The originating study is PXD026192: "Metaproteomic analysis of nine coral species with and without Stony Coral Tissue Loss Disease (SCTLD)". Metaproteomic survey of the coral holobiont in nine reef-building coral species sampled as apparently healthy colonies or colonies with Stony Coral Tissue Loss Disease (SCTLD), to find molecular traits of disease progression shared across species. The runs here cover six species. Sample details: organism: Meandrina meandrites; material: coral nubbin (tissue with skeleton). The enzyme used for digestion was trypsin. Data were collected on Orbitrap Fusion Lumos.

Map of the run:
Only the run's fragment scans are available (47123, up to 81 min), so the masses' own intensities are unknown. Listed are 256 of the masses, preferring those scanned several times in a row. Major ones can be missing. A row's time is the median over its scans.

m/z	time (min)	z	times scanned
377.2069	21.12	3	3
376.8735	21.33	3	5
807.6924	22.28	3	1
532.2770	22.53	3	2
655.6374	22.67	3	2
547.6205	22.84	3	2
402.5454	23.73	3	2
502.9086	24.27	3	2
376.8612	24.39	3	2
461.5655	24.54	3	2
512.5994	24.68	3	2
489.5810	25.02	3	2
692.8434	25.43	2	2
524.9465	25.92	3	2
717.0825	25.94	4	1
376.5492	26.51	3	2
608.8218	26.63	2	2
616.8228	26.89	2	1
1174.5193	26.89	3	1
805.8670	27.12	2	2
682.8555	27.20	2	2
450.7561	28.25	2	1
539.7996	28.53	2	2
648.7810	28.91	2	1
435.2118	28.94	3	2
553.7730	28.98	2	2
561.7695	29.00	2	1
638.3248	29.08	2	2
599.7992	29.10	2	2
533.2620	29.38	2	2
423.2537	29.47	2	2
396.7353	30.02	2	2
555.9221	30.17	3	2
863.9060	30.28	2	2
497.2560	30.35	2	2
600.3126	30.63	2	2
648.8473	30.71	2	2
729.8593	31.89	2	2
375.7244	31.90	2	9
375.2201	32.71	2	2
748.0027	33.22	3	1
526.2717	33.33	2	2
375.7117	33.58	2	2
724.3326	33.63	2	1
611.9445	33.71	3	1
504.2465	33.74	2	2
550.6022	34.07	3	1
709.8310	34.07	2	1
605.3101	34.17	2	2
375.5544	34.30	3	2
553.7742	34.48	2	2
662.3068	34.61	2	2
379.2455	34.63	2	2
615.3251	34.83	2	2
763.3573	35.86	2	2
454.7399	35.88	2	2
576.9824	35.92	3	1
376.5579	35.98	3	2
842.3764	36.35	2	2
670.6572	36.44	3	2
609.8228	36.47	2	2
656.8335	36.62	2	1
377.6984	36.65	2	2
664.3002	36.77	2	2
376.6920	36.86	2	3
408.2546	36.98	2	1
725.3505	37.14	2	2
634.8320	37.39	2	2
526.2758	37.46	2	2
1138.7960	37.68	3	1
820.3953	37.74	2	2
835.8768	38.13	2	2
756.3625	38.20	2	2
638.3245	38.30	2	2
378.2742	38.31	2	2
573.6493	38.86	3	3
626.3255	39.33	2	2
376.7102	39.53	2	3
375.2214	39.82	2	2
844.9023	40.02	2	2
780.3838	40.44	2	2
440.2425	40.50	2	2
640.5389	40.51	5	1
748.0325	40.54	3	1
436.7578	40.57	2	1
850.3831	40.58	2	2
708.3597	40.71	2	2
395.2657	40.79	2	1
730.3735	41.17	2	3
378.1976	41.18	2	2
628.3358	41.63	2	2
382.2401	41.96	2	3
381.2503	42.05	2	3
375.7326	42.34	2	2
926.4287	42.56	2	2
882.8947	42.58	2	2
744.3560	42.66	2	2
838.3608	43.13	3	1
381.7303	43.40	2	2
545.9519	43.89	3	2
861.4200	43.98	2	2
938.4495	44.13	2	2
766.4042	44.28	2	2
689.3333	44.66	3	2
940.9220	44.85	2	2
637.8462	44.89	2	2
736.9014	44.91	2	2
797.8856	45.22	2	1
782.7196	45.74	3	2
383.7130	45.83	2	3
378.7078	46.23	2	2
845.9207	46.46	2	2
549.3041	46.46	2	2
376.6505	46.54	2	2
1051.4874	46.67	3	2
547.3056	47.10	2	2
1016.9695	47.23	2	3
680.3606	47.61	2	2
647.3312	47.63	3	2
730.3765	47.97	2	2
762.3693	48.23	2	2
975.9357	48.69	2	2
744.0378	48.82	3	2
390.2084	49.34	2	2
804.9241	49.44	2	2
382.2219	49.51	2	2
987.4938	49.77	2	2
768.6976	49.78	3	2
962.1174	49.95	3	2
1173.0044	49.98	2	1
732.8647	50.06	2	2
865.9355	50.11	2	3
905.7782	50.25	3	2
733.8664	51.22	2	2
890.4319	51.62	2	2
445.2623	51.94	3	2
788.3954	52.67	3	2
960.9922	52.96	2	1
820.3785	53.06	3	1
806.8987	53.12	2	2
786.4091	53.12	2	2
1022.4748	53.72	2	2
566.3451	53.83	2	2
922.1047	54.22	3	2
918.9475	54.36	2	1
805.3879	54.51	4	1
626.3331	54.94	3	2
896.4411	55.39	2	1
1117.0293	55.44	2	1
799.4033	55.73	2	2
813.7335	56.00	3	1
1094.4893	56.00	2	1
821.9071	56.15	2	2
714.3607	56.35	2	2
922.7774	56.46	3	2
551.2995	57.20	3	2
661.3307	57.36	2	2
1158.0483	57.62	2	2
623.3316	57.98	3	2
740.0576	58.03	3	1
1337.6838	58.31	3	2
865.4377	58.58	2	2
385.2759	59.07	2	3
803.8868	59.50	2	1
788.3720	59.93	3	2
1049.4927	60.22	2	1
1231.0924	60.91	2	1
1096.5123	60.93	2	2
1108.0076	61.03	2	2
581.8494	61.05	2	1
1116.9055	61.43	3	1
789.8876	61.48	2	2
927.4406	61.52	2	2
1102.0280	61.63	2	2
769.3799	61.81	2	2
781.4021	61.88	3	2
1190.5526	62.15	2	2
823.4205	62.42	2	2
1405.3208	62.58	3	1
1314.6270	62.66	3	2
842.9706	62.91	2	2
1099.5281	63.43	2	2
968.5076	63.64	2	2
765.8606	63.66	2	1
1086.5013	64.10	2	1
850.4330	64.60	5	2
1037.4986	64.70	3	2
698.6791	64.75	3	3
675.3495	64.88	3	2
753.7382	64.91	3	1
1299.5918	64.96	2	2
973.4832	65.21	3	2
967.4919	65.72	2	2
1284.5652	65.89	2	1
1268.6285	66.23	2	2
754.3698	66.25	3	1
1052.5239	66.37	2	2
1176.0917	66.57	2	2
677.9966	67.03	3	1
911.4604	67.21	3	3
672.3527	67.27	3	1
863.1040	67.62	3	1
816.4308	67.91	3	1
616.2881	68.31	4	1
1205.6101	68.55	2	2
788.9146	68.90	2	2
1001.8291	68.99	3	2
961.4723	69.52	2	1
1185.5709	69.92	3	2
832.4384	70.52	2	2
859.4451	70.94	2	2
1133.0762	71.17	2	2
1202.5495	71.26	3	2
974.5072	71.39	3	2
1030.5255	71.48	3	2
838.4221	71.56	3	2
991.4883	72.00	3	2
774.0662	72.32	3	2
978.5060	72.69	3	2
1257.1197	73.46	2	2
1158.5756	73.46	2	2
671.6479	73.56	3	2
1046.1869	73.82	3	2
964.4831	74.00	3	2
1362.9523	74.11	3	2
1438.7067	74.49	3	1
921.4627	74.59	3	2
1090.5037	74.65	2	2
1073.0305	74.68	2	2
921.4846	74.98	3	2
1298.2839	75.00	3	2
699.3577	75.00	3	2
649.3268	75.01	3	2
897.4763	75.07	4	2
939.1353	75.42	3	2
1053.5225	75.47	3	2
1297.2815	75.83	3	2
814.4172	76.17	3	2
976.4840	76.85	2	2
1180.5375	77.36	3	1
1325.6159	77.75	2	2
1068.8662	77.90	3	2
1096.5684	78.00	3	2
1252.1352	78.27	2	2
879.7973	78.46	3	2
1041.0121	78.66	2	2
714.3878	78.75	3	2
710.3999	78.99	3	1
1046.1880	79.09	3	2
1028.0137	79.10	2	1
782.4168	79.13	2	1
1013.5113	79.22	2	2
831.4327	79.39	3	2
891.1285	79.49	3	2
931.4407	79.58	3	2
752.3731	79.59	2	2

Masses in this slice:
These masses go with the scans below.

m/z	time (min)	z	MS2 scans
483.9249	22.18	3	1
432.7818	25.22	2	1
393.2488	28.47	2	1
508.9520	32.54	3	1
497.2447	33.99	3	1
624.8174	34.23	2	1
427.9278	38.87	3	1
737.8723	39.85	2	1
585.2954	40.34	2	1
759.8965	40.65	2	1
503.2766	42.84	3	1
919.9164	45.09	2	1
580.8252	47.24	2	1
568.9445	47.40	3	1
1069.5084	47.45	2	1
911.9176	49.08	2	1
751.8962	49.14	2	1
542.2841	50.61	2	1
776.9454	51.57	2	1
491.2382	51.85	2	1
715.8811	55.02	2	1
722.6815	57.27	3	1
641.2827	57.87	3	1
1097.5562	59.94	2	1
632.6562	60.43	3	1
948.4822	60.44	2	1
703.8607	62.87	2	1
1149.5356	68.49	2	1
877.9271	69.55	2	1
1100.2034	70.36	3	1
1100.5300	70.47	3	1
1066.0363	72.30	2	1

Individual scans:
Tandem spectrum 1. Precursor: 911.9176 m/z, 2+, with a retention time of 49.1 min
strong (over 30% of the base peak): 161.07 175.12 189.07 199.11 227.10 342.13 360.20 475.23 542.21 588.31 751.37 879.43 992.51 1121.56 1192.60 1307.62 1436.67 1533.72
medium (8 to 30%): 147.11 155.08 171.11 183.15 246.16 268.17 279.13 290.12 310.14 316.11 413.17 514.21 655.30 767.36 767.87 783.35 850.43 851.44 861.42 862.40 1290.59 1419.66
Peak labels: 175.12 (y1 +R); 246.16 (y2 +A); 360.20 (y3 +N); 475.23 (y4 +D); 588.31 (y5 +L); 751.37 (y6 +Y); 879.43 (y7 +Q); 992.51 (y8 +L); 1121.56 (y9 +E); 1192.60 (y10 +A); 1307.62 (y11 +D); 1436.67 (y12 +E); 1533.72 (y13 +P); 767.36 (y13++); 189.07 (b2 +GM); 290.12 (b3 +T); 861.42 (y7-H2O); 862.40 (y7-NH3); 1290.59 (y11-NH3); 161.07 (a2); 171.11 (internal TP-CO); 199.11 (internal TP); 227.10 (internal PE); 316.11 (internal EDA); 342.13 (internal PED); 413.17 (internal PEDA); 542.21 (internal PEDAE); 655.30 (internal PEDAEL); 767.87 (y13++ M+1)
Hits: {"GMTPEDAELQYLDNAR": "near certain, 99%"}

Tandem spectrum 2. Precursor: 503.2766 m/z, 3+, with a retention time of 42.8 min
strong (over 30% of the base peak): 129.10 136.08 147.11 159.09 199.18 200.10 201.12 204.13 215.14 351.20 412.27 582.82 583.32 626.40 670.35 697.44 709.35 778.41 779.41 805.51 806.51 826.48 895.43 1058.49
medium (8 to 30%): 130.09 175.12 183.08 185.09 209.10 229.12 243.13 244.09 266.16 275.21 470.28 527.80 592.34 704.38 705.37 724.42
Peak labels: 147.11 (y1 +K); 275.21 (y2 +K); 412.27 (y3 +H); 626.40 (y5 +TI); 697.44 (y6 +A); 826.48 (y7 +E); 527.80 (y9++ +DL); 129.10 (y1-H2O); 130.09 (y1-NH3); 582.82 (y10-H2O++); 583.32 (y10-NH3++); 185.09 (a2)
Hits: {"(-17.03)-QTIQDLEATIHKK": "near certain, 99%"}

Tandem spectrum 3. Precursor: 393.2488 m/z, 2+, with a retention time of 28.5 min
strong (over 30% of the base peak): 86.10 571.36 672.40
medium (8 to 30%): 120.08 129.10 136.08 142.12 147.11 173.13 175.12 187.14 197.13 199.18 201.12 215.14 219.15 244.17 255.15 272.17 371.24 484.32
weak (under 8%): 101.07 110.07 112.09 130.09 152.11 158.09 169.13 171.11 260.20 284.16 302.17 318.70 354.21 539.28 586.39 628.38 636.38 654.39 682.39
Peak labels: no ion series assigned
Hits: no confident match

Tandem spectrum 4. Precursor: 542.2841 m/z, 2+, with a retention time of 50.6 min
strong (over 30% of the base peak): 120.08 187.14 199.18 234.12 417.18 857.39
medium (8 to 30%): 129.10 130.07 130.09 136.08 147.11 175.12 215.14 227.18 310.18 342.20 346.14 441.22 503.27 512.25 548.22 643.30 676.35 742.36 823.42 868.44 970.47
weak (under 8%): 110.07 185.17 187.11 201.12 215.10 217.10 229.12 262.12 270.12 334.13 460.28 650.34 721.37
Peak labels: 147.11 (y1 +K); 310.18 (y2 +Y); 441.22 (y3 +M); 512.25 (y4 +A); 643.30 (y5 +M); 742.36 (y6 +V); 857.39 (y7 +D); 970.47 (y8 +L); 227.18 (b2 +LL); 342.20 (b3 +D); 129.10 (y1-H2O); 130.09 (y1-NH3); 199.18 (a2); 187.11 (internal DV-CO); 201.12 (internal LD-CO); 215.10 (internal DV); 229.12 (internal LD); 334.13 (internal MAM); 346.14 (internal DVM); 417.18 (internal DVMA); 136.08 (immonium Y)
Hits: {"LLDVMAMYK": "near certain, 99%"}

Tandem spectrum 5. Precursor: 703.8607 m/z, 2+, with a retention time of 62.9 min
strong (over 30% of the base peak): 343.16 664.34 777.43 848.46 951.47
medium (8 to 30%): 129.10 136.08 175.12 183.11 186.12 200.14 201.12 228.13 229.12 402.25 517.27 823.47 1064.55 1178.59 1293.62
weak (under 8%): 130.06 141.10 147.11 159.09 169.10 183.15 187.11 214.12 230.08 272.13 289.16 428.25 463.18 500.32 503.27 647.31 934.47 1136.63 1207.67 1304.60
Peak labels: 175.12 (y1 +R); 289.16 (y2 +N); 402.25 (y3 +I); 517.27 (y4 +D); 664.34 (y5 +F); 777.43 (y6 +I); 848.46 (y7 +A); 1293.62 (y11); 647.31 (y11++); 272.13 (y2-NH3); 343.16 (internal DIN)
Hits: {"LGN(+0.98)LC(+57.02)AIFDINR": "very likely, 85%", "LN(+0.98)GLC(+57.02)AIFDINR": "long shot, 15%"}

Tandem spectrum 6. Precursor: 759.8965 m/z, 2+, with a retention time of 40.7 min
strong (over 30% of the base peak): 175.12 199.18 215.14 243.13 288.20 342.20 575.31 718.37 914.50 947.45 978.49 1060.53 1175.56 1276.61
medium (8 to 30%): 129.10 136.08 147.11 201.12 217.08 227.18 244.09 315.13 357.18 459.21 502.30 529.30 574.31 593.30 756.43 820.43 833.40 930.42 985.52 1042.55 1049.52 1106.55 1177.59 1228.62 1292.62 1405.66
Peak labels: 147.11 (y1 +K); 593.30 (y5); 820.43 (y8 +GGI); 978.49 (y10 +GT); 1049.52 (y11 +A); 1106.55 (y12 +G); 1177.59 (y13 +A); 1292.62 (y14 +D); 227.18 (b2 +IL); 342.20 (b3 +D); 129.10 (y1-H2O); 529.30 (y5-CH4SO); 756.43 (y8-CH4SO); 914.50 (y10-CH4SO); 1042.55 (y12-CH4SO); 1228.62 (y14-CH4SO); 199.18 (a2); 244.09 (internal DAG); 315.13 (internal DAGA); 357.18 (internal LDAG)
Hits: {"ILDAGAGTGGIGEM(+15.99)LK": "near certain, 99%"}

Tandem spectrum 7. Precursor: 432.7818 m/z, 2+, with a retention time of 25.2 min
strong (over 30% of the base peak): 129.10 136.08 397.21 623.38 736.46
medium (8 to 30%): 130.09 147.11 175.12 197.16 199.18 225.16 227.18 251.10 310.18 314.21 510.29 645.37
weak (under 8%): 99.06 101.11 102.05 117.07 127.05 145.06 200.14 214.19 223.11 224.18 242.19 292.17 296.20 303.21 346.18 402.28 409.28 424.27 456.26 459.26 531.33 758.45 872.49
Peak labels: 147.11 (y1 +K); 310.18 (y2 +Y); 397.21 (y3 +S); 510.29 (y4 +L); 623.38 (y5 +L); 736.46 (y6 +I); 242.19 (b2 +KI); 129.10 (y1-H2O); 130.09 (y1-NH3); 292.17 (y2-H2O); 224.18 (b2-H2O); 225.16 (b2-NH3); 101.11 (a1); 214.19 (a2); 424.27 (parent-NH3++); 199.18 (internal IL-CO); 223.11 (internal SY-CO); 227.18 (internal IL); 251.10 (internal SY); 296.20 (internal LLS-H2O); 314.21 (internal LLS); 136.08 (immonium Y)
Hits: {"KILLSYK": "likely, 80%", "KILIYSK": "long shot, 15%"}

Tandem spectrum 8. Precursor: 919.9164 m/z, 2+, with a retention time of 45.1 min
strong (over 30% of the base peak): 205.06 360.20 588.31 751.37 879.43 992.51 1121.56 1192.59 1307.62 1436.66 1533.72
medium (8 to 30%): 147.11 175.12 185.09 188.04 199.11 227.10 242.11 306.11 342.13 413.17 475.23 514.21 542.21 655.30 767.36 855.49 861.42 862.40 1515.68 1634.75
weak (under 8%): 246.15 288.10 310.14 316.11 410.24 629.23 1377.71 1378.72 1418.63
Against scan 1, this peptide measures about 16.00 Da heavier. Shared peaks include scan 1's y7, y8, y9, y10, y11, y12, y13 and y13++. Shifted by that mass: scan 1's b2 to 205.06, b3 to 306.11.
Peak labels: 175.12 (y1 +R); 246.15 (y2 +A); 360.20 (y3 +N); 475.23 (y4 +D); 588.31 (y5 +L); 751.37 (y6 +Y); 879.43 (y7 +Q); 992.51 (y8 +L); 1121.56 (y9 +E); 1192.59 (y10 +A); 1307.62 (y11 +D); 1436.66 (y12 +E); 1533.72 (y13 +P); 767.36 (y13++); 1634.75 (y14 +T); 205.06 (b2 +GM(+15.99)); 306.11 (b3 +T); 861.42 (y7-H2O); 862.40 (y7-NH3); 242.11 (b3-CH4SO); 288.10 (b3-H2O); 199.11 (internal TP); 227.10 (internal PE); 316.11 (internal EDA); 342.13 (internal PED); 413.17 (internal PEDA); 542.21 (internal PEDAE); 655.30 (internal PEDAEL)
Hits: {"GM(+15.99)TPEDAELQYLDNAR": "near certain, 99%"}

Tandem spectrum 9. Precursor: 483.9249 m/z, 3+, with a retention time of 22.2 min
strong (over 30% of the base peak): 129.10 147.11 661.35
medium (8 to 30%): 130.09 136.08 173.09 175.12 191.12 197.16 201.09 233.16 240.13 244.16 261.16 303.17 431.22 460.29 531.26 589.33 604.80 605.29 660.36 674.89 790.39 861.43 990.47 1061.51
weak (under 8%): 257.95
Peak labels: 147.11 (y1 +K); 661.35 (y5); 790.39 (y6 +E); 861.43 (y7 +A); 431.22 (y7++); 990.47 (y8 +E); 1061.51 (y9 +A); 531.26 (y9++); 604.80 (y10++ +F); 460.29 (b4); 589.33 (b5 +E); 660.36 (b6 +A); 129.10 (y1-H2O); 130.09 (y1-NH3); 173.09 (internal AE-CO); 201.09 (internal AE); 233.16 (internal LF-CO); 261.16 (internal LF); 605.29 (y10++ M+1)
Hits: {"KLFAEAEEEQKK": "near certain, 99%"}

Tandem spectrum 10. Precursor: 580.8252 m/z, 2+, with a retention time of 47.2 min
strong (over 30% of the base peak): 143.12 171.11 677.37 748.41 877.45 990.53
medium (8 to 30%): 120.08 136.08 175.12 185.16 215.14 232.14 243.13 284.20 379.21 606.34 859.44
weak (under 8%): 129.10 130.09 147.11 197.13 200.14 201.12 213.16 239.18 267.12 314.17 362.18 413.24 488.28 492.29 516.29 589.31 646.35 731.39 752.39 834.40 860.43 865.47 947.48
Peak labels: 175.12 (y1 +R); 232.14 (y2 +G); 379.21 (y3 +F); 492.29 (y4 +L); 606.34 (y5 +N); 677.37 (y6 +A); 748.41 (y7 +A); 877.45 (y8 +E); 990.53 (y9 +I); 171.11 (b2 +AV); 284.20 (b3 +I); 413.24 (b4 +E); 362.18 (y3-NH3); 589.31 (y5-NH3); 731.39 (y7-NH3); 859.44 (y8-H2O); 860.43 (y8-NH3); 143.12 (a2); 185.16 (internal VI-CO); 213.16 (internal VI); 215.14 (internal IE-CO); 243.13 (internal IE); 314.17 (internal IEA); 120.08 (immonium F)
Hits: {"AVIEAANLFGR": "near certain, 99%"}

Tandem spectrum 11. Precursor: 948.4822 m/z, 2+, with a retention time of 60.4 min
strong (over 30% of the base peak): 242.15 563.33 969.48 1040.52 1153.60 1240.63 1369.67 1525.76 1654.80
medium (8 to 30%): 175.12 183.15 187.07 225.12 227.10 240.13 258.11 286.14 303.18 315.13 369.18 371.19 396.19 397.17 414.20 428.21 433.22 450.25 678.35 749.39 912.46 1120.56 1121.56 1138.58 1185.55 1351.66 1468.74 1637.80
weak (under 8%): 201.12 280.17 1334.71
Peak labels: 175.12 (y1 +R); 303.18 (y2 +Q); 450.25 (y3 +F); 563.33 (y4 +I); 678.35 (y5 +D); 749.39 (y6 +A); 912.46 (y7 +Y); 969.48 (y8 +G); 1040.52 (y9 +A); 1153.60 (y10 +L); 1240.63 (y11 +S); 1369.67 (y12 +E); 1468.74 (y13 +V); 1525.76 (y14 +G); 1654.80 (y15 +E); 242.15 (b2 +IQ); 371.19 (b3 +E); 428.21 (b4 +G); 433.22 (y3-NH3); 1351.66 (y12-H2O); 225.12 (b2-NH3); 187.07 (internal EG); 201.12 (internal SL); 258.11 (internal QE); 315.13 (internal QEG); 414.20 (internal QEGV)
Hits: {"IQEGVESLAGYADIFQR": "near certain, 99%"}

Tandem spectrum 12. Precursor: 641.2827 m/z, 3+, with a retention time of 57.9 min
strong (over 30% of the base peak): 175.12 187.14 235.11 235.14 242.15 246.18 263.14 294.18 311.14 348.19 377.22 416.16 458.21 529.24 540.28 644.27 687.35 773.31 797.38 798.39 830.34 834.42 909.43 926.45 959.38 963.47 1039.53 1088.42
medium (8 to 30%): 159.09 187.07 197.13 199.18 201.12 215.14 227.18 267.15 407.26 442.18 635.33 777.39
Peak labels: 246.18 (y2 +VK); 377.22 (y3 +M); 540.28 (y4 +Y); 687.35 (y5 +F); 834.42 (y6 +F); 963.47 (y7 +E); 416.16 (b3 +DYH); 529.24 (b4 +I); 644.27 (b5 +D); 773.31 (b6 +E); 830.34 (b7 +G); 959.38 (b8 +E); 1088.42 (b9 +E); 187.07 (internal EG); 311.14 (internal FY); 442.18 (internal FYM); 458.21 (internal FFY)
Hits: {"DYHIDEGEEFFYMVK": "near certain, 99%"}

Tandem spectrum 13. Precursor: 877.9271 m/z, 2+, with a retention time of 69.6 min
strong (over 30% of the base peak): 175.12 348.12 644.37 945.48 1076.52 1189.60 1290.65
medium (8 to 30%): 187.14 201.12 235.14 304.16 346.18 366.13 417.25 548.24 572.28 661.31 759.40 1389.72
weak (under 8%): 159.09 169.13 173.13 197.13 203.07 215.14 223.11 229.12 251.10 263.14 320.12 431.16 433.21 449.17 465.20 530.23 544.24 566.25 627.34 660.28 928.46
Peak labels: 175.12 (y1 +R); 304.16 (y2 +E); 417.25 (y3 +I); 644.37 (y5 +NI); 759.40 (y6 +D); 945.48 (y7 +W); 1076.52 (y8 +M); 1189.60 (y9 +I); 1290.65 (y10 +T); 1389.72 (y11 +V); 203.07 (b2 +DS); 366.13 (b3 +Y); 465.20 (b4 +V); 566.25 (b5 +T); 627.34 (y5-NH3); 928.46 (y7-NH3); 348.12 (b3-H2O); 548.24 (b5-H2O); 173.13 (internal VT-CO); 187.14 (internal TI-CO); 197.13 (internal TI-H2O); 201.12 (internal VT); 215.14 (internal TI); 223.11 (internal SY-CO); 235.14 (internal YV-CO); 251.10 (internal SY); 263.14 (internal YV); 159.09 (immonium W)
Hits: {"DSYVTIMWDNIIER": "near certain, 99%"}

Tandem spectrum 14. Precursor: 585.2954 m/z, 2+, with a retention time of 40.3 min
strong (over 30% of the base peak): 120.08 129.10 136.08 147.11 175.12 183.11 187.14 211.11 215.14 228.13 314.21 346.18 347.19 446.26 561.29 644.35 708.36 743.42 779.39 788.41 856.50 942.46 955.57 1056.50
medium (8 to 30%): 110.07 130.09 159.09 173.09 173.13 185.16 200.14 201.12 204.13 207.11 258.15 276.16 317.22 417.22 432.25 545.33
Peak labels: 147.11 (y1 +K); 276.16 (y2 +E); 347.19 (y3 +A); 446.26 (y4 +V); 561.29 (y5 +D); 708.36 (y6 +F); 779.39 (y7 +A); 942.46 (y8 +Y); 1056.50 (y9 +N); 228.13 (b2 +LN); 129.10 (y1-H2O); 130.09 (y1-NH3); 258.15 (y2-H2O); 211.11 (b2-NH3); 200.14 (a2); 120.08 (immonium F); 136.08 (immonium Y)
Hits: {"LNYAFDVAEK": "near certain, 99%"}

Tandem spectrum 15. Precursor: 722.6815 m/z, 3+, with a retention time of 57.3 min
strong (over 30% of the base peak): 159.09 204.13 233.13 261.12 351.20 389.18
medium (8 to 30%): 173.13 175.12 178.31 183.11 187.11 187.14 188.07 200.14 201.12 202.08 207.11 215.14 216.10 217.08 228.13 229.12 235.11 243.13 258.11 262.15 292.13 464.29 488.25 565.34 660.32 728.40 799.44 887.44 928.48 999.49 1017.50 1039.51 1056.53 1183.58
Peak labels: 204.13 (y2 +GK); 351.20 (y3 +F); 464.29 (y4 +L); 565.34 (y5 +T); 728.40 (y6 +Y); 799.44 (y7 +A); 928.48 (y8 +E); 1056.53 (y9 +Q); 229.12 (b2 +LD); 660.32 (b7); 187.11 (y2-NH3); 1039.51 (y9-NH3); 201.12 (a2)
Hits: {"LDSSTGVYASEQEAYTLFGK": "near certain, 99%"}

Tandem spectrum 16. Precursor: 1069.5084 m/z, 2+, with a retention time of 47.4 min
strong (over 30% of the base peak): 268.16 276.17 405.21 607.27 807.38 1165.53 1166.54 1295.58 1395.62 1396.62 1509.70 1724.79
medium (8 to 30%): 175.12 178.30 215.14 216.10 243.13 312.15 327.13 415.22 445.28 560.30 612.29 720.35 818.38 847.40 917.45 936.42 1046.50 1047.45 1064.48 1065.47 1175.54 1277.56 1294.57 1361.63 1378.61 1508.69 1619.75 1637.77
Peak labels: 175.12 (y1 +R); 276.17 (y2 +T); 405.21 (y3 +E); 607.27 (y5 +SD); 720.35 (y6 +L); 807.38 (y7 +S); 936.42 (y8 +E); 1064.48 (y9 +Q); 1165.53 (y10 +T); 1294.57 (y11 +E); 847.40 (y15++); 1047.45 (y9-NH3); 1277.56 (y11-NH3); 415.22 (internal LAET); 1065.47 (y9 M+1); 1166.54 (y10 M+1)
Hits: {"AMLESQLAETQESLSDETR": "very likely, 90%"}

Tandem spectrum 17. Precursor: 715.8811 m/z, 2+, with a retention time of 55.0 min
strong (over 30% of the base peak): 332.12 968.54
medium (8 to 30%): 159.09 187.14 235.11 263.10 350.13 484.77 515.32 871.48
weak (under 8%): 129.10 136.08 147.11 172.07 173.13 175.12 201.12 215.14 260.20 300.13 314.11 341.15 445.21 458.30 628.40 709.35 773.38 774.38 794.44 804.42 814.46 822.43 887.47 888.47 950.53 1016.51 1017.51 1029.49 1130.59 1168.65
Peak labels: 147.11 (y1 +K); 260.20 (y2 +L); 458.30 (y4 +PT); 515.32 (y5 +G); 628.40 (y6 +L); 814.46 (y8 +GE); 871.48 (y9 +G); 968.54 (y10 +P); 484.77 (y10++); 1168.65 (y12 +SL); 263.10 (b2 +DF); 350.13 (b3 +S); 129.10 (y1-H2O); 950.53 (y10-H2O); 332.12 (b3-H2O); 445.21 (b4-H2O); 235.11 (a2); 173.13 (internal SL-CO); 187.14 (internal TL-CO); 201.12 (internal SL); 215.14 (internal TL); 341.15 (internal PGGE)
Hits: {"DFSLPGGELGPTLK": "near certain, 99%"}

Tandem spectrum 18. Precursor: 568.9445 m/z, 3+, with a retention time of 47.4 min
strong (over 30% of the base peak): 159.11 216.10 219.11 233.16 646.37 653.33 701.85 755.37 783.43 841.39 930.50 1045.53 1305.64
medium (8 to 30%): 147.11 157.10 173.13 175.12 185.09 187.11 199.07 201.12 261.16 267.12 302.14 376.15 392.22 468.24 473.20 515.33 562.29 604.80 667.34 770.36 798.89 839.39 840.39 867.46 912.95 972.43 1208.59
Peak labels: 175.12 (y1 +R); 515.33 (y4 +LNL); 646.37 (y5 +M); 783.43 (y6 +H); 392.22 (y6++); 930.50 (y7 +F); 1045.53 (y8 +D); 1208.59 (y9 +Y); 604.80 (y9++); 1305.64 (y10 +P); 653.33 (y10++); 701.85 (y11++ +P); 468.24 (y11+++); 216.10 (b2 +TN); 199.07 (b2-NH3); 157.10 (internal SP-CO); 185.09 (internal SP); 376.15 (internal PYD); 473.20 (internal PPYD)
Hits: {"TNSPPYDFHMLNLR": "near certain, 99%"}

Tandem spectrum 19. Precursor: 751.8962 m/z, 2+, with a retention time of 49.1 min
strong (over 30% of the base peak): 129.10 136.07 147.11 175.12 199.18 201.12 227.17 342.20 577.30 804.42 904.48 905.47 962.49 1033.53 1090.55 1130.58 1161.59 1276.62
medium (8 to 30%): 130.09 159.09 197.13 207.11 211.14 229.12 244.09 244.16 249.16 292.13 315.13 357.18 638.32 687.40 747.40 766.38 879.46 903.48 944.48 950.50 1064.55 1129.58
Against scan 6, the neutral mass is about 16.00 Da lighter. Shared peaks include scan 6's b2, b3 and y1. Moved by the same mass: scan 6's y5 to 577.30, y8 to 804.42, y10 to 962.49, y11 to 1033.53, y12 to 1090.55.
Peak labels: 147.11 (y1 +K); 577.30 (y5); 747.40 (y7 +GI); 804.42 (y8 +G); 905.47 (y9 +T); 962.49 (y10 +G); 1033.53 (y11 +A); 1090.55 (y12 +G); 1161.59 (y13 +A); 1276.62 (y14 +D); 227.17 (b2 +IL); 342.20 (b3 +D); 129.10 (y1-H2O); 130.09 (y1-NH3); 944.48 (y10-H2O); 199.18 (a2); 201.12 (internal LD-CO); 229.12 (internal LD); 244.09 (internal DAG); 315.13 (internal DAGA); 357.18 (internal LDAG)
Hits: {"ILDAGAGTGGIGEMLK": "near certain, 99%"}

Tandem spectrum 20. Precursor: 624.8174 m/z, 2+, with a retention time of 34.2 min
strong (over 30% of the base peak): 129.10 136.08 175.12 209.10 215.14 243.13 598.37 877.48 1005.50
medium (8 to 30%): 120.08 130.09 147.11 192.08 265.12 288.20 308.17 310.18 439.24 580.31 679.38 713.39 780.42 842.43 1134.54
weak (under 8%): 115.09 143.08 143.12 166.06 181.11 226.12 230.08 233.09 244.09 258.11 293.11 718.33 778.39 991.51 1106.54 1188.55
Peak labels: 175.12 (y1 +R); 288.20 (y2 +I); 580.31 (y4 +YE); 679.38 (y5 +V); 780.42 (y6 +T); 877.48 (y7 +P); 439.24 (y7++); 991.51 (y8 +N); 1106.54 (y9 +D); 143.08 (b2 +AA); 258.11 (b3 +D); 115.09 (a2); 136.08 (immonium Y)
Hits: {"AADNPTVYEIR": "near certain, 99%"}

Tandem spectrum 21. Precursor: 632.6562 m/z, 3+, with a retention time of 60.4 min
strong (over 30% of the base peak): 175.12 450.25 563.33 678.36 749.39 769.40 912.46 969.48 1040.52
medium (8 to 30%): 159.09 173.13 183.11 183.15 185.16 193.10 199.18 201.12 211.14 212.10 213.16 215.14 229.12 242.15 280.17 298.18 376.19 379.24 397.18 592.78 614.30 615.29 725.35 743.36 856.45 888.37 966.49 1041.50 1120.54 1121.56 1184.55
Same neutral mass as scan 11, at another charge and at about the same time. The peaks in common include scan 11's y1, y3, y4, y5, y6, y7, y8 and y9.
Peak labels: 175.12 (y1 +R); 450.25 (y3 +FQ); 563.33 (y4 +I); 678.36 (y5 +D); 749.39 (y6 +A); 912.46 (y7 +Y); 969.48 (y8 +G); 1040.52 (y9 +A); 242.15 (b2 +IQ); 743.36 (b7); 856.45 (b8 +L); 725.35 (b7-H2O); 966.49 (b10-H2O); 173.13 (internal SL-CO); 183.11 (internal SL-H2O); 201.12 (internal SL); 229.12 (internal VE)
Hits: {"IQEGVESLAGYADIFQR": "near certain, 99%"}

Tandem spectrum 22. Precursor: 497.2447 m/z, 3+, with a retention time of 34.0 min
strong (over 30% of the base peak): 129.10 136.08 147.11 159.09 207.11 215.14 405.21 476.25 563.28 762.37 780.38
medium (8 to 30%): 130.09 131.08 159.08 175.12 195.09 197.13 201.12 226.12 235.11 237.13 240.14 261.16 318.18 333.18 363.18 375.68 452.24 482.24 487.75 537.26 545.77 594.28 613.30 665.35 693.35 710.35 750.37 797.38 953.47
Peak labels: 147.11 (y1 +K); 261.16 (y2 +N); 131.08 (y2++); 318.18 (y3 +G); 405.21 (y4 +S); 476.25 (y5 +A); 563.28 (y6 +S); 710.35 (y7 +F); 797.38 (y8 +S); 953.47 (y10 +GV); 545.77 (y11++ +H); 537.26 (b5); 594.28 (b6 +G); 693.35 (b7 +V); 780.38 (b8 +S); 129.10 (y1-H2O); 130.09 (y1-NH3); 762.37 (b8-H2O); 665.35 (a7); 159.08 (internal SA); 195.09 (internal HG); 207.11 (internal SF-CO); 235.11 (internal SF); 237.13 (internal VH); 159.09 (immonium W)
Hits: {"GGWVHGVSFSASGNK": "near certain, 99%"}

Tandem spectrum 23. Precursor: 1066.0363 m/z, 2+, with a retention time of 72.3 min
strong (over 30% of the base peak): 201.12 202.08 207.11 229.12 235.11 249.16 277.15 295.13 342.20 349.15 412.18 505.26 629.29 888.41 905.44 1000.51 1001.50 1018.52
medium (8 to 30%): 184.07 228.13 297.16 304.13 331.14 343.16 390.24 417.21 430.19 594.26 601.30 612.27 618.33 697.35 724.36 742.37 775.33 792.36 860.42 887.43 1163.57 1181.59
Peak labels: 295.13 (y2 +FE); 277.15 (b2 +LY); 390.24 (b3 +L); 905.44 (b9); 1018.52 (b10 +I); 1181.59 (b11 +Y); 887.43 (b9-H2O); 888.41 (b9-NH3); 1000.51 (b10-H2O); 1001.50 (b10-NH3); 1163.57 (b11-H2O); 249.16 (a2); 184.07 (internal NS-H2O); 201.12 (internal LD-CO); 202.08 (internal NS); 207.11 (internal SF-CO); 228.13 (internal NI); 229.12 (internal LD); 235.11 (internal SF); 331.14 (internal NSF-H2O); 342.20 (internal LLD); 343.16 (internal DIN); 349.15 (internal NSF); 430.19 (internal DINS); 505.26 (internal YLLD)
Hits: {"LYLGTEGGNIYLLDINSFE": "very likely, 90%"}

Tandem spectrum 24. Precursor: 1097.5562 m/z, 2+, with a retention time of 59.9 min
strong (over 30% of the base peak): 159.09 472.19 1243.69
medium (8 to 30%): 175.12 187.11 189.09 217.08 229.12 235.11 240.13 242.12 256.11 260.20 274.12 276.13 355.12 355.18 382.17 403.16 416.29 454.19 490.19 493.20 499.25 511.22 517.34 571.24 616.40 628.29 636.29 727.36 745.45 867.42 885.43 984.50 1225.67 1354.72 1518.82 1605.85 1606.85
Peak labels: no ion series assigned
Hits: unassigned

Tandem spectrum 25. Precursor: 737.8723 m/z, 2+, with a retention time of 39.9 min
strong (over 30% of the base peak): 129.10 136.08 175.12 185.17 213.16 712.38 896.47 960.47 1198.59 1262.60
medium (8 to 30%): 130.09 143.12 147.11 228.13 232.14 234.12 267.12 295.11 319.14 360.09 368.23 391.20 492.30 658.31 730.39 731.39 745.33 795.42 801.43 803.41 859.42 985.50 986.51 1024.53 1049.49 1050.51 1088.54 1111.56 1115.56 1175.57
Peak labels: 175.12 (y1 +R); 232.14 (y2 +G); 492.30 (y4 +FL); 712.38 (y6 +GY); 859.42 (y7 +M(+15.99)); 960.47 (y8 +T); 1088.54 (y9 +Q); 1175.57 (y10 +S); 1262.60 (y11 +S); 213.16 (b2 +IV); 795.42 (y7-CH4SO); 896.47 (y8-CH4SO); 1024.53 (y9-CH4SO); 1111.56 (y10-CH4SO); 1198.59 (y11-CH4SO); 185.17 (a2); 136.08 (immonium Y)
Hits: {"IVSSQTM(+15.99)GYFLGR": "near certain, 99%"}

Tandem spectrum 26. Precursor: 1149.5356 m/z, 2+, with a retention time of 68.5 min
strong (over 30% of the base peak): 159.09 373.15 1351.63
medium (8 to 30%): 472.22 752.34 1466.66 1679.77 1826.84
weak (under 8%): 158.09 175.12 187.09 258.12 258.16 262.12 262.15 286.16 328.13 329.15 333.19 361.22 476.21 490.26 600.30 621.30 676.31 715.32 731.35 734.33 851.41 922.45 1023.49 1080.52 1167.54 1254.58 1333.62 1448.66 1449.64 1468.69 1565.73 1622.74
Peak labels: no ion series assigned
Hits: no peptide assigned

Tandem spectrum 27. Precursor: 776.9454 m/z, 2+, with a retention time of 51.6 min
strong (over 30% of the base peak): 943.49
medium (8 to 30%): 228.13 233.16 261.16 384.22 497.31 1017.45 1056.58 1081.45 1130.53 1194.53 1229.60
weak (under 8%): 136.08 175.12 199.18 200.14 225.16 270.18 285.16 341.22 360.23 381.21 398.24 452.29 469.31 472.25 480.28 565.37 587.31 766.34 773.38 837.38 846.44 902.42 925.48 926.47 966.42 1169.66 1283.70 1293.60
Peak labels: no ion series assigned
Hits: not identified

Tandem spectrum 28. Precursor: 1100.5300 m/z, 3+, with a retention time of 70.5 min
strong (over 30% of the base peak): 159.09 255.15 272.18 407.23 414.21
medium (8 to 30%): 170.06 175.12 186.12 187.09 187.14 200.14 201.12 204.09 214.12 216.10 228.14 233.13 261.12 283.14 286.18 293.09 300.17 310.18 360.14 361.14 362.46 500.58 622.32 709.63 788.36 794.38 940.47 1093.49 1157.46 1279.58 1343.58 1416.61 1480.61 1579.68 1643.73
Peak labels: 310.18 (y2 +YK); 407.23 (y3 +P); 622.32 (y5 +SQ); 794.38 (y7 +GD); 1480.61 (y12); 300.17 (b2 +WI); 414.21 (b3 +N); 1416.61 (y12-CH4SO); 1579.68 (y13-CH4SO); 272.18 (a2); 186.12 (internal NV-CO); 201.12 (internal VT); 214.12 (internal NV); 216.10 (internal NT); 228.14 (internal IN); 233.13 (internal PY-CO); 261.12 (internal PY); 286.18 (internal TLA); 159.09 (immonium W)
Hits: {"WINVNTLALVTETTVYHWSM(+15.99)EGDSQPYK with an M+1 precursor": "likely, 75%", "WINVN(+0.98)TLALVTETTVYHWSM(+15.99)EGDSQPYK": "long shot, 10%"}

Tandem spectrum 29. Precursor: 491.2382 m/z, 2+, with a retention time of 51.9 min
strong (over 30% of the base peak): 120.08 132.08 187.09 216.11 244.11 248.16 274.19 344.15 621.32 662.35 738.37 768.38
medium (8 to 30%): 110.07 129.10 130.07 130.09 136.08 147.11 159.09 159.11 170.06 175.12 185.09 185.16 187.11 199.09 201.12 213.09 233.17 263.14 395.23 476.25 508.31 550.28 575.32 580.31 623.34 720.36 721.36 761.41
Peak labels: 147.11 (y1 +K); 248.16 (y2 +T); 395.23 (y3 +F); 508.31 (y4 +L); 623.34 (y5 +D); 738.37 (y6 +D); 244.11 (b2 +GW); 129.10 (y1-H2O); 130.09 (y1-NH3); 720.36 (y6-H2O); 216.11 (a2); 344.15 (internal DDL); 120.08 (immonium F); 159.09 (immonium W)
Hits: {"GWDDLFTK": "near certain, 99%"}

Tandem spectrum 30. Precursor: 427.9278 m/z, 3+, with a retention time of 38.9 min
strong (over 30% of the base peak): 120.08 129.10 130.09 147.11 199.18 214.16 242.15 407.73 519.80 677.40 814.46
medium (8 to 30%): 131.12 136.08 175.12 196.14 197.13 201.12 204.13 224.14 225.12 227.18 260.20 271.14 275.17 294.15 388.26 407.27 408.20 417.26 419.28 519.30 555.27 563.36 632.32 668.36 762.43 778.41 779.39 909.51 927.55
Peak labels: 147.11 (y1 +K); 260.20 (y2 +I); 407.27 (y3 +F); 204.13 (y3++); 563.36 (y5 +GV); 677.40 (y6 +N); 814.46 (y7 +H); 407.73 (y7++); 927.55 (y8 +I); 227.18 (b2 +LL); 129.10 (y1-H2O); 130.09 (y1-NH3); 519.80 (y9-NH3++); 199.18 (a2); 214.16 (internal LQ-CO); 242.15 (internal LQ); 271.14 (internal NGV); 408.20 (internal HNGV); 120.08 (immonium F)
Hits: {"LLQIHNGVFIK": "near certain, 99%"}

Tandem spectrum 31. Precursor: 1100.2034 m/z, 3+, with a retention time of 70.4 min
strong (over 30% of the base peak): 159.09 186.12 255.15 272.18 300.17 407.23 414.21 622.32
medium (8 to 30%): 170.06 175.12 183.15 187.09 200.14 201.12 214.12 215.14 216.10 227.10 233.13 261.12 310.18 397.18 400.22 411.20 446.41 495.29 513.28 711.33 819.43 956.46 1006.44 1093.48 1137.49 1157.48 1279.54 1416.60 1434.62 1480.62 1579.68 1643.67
Peak labels: 310.18 (y2 +YK); 407.23 (y3 +P); 622.32 (y5 +SQ); 1157.48 (y10); 1480.62 (y12 +HW); 1643.67 (y13 +Y); 300.17 (b2 +WI); 414.21 (b3 +N); 513.28 (b4 +V); 1006.44 (y9-CH4SO); 1093.48 (y10-CH4SO); 1579.68 (y13-CH4SO); 397.18 (b3-NH3); 272.18 (a2); 186.12 (internal NV-CO); 201.12 (internal VT); 214.12 (internal NV); 215.14 (internal TL); 216.10 (internal NT); 233.13 (internal PY-CO); 261.12 (internal PY); 400.22 (internal NTLA); 159.09 (immonium W)
Hits: {"WINVNTLALVTETTVYHWSM(+15.99)EGDSQPYK": "very likely, 90%"}

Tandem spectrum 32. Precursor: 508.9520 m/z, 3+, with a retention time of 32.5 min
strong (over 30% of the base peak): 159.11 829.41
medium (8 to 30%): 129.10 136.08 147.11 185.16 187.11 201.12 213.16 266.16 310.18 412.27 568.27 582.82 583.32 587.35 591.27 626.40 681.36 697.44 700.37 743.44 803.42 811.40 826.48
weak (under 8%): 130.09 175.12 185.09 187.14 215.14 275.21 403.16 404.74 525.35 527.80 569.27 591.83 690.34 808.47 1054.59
Relative to scan 2, this peptide measures about 17.03 Da heavier. Shared peaks include that scan's y1, y2, y3, y5, y6, y7 and y9++.
Peak labels: 147.11 (y1 +K); 275.21 (y2 +K); 412.27 (y3 +H); 525.35 (y4 +I); 626.40 (y5 +T); 697.44 (y6 +A); 826.48 (y7 +E); 1054.59 (y9 +DL); 527.80 (y9++); 591.83 (y10++ +Q); 129.10 (y1-H2O); 130.09 (y1-NH3); 808.47 (y7-H2O); 404.74 (y7-H2O++); 582.82 (y10-H2O++); 583.32 (y10-NH3++); 568.27 (b5-H2O); 681.36 (b6-H2O)
Hits: {"QTIQDLEATIHKK": "near certain, 99%"}

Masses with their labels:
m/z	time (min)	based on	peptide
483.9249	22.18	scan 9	KLFAEAEEEQKK
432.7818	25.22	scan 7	KILLSYK (uncertain)
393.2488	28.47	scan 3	unassigned
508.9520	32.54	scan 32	QTIQDLEATIHKK
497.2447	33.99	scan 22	GGWVHGVSFSASGNK
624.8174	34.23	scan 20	AADNPTVYEIR
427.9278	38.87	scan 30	LLQIHNGVFIK
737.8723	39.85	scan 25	IVSSQTM(+15.99)GYFLGR
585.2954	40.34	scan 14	LNYAFDVAEK
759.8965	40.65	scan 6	ILDAGAGTGGIGEM(+15.99)LK
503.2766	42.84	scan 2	(-17.03)-QTIQDLEATIHKK
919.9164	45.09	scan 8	GM(+15.99)TPEDAELQYLDNAR
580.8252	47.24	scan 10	AVIEAANLFGR
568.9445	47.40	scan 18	TNSPPYDFHMLNLR
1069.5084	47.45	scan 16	AMLESQLAETQESLSDETR
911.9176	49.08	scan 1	GMTPEDAELQYLDNAR
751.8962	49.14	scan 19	ILDAGAGTGGIGEMLK
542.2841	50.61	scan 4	LLDVMAMYK
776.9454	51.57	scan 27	unassigned
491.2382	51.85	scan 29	GWDDLFTK
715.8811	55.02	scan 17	DFSLPGGELGPTLK
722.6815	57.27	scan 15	LDSSTGVYASEQEAYTLFGK
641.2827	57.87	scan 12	DYHIDEGEEFFYMVK
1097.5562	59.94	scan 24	unassigned
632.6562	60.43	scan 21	IQEGVESLAGYADIFQR
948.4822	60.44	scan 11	IQEGVESLAGYADIFQR
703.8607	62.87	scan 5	LGN(+0.98)LC(+57.02)AIFDINR
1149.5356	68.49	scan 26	unassigned
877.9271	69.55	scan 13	DSYVTIMWDNIIER
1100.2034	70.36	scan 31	WINVNTLALVTETTVYHWSM(+15.99)EGDSQPYK
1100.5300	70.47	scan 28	WINVNTLALVTETTVYHWSM(+15.99)EGDSQPYK with an M+1 precursor (uncertain)
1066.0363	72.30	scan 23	LYLGTEGGNIYLLDINSFE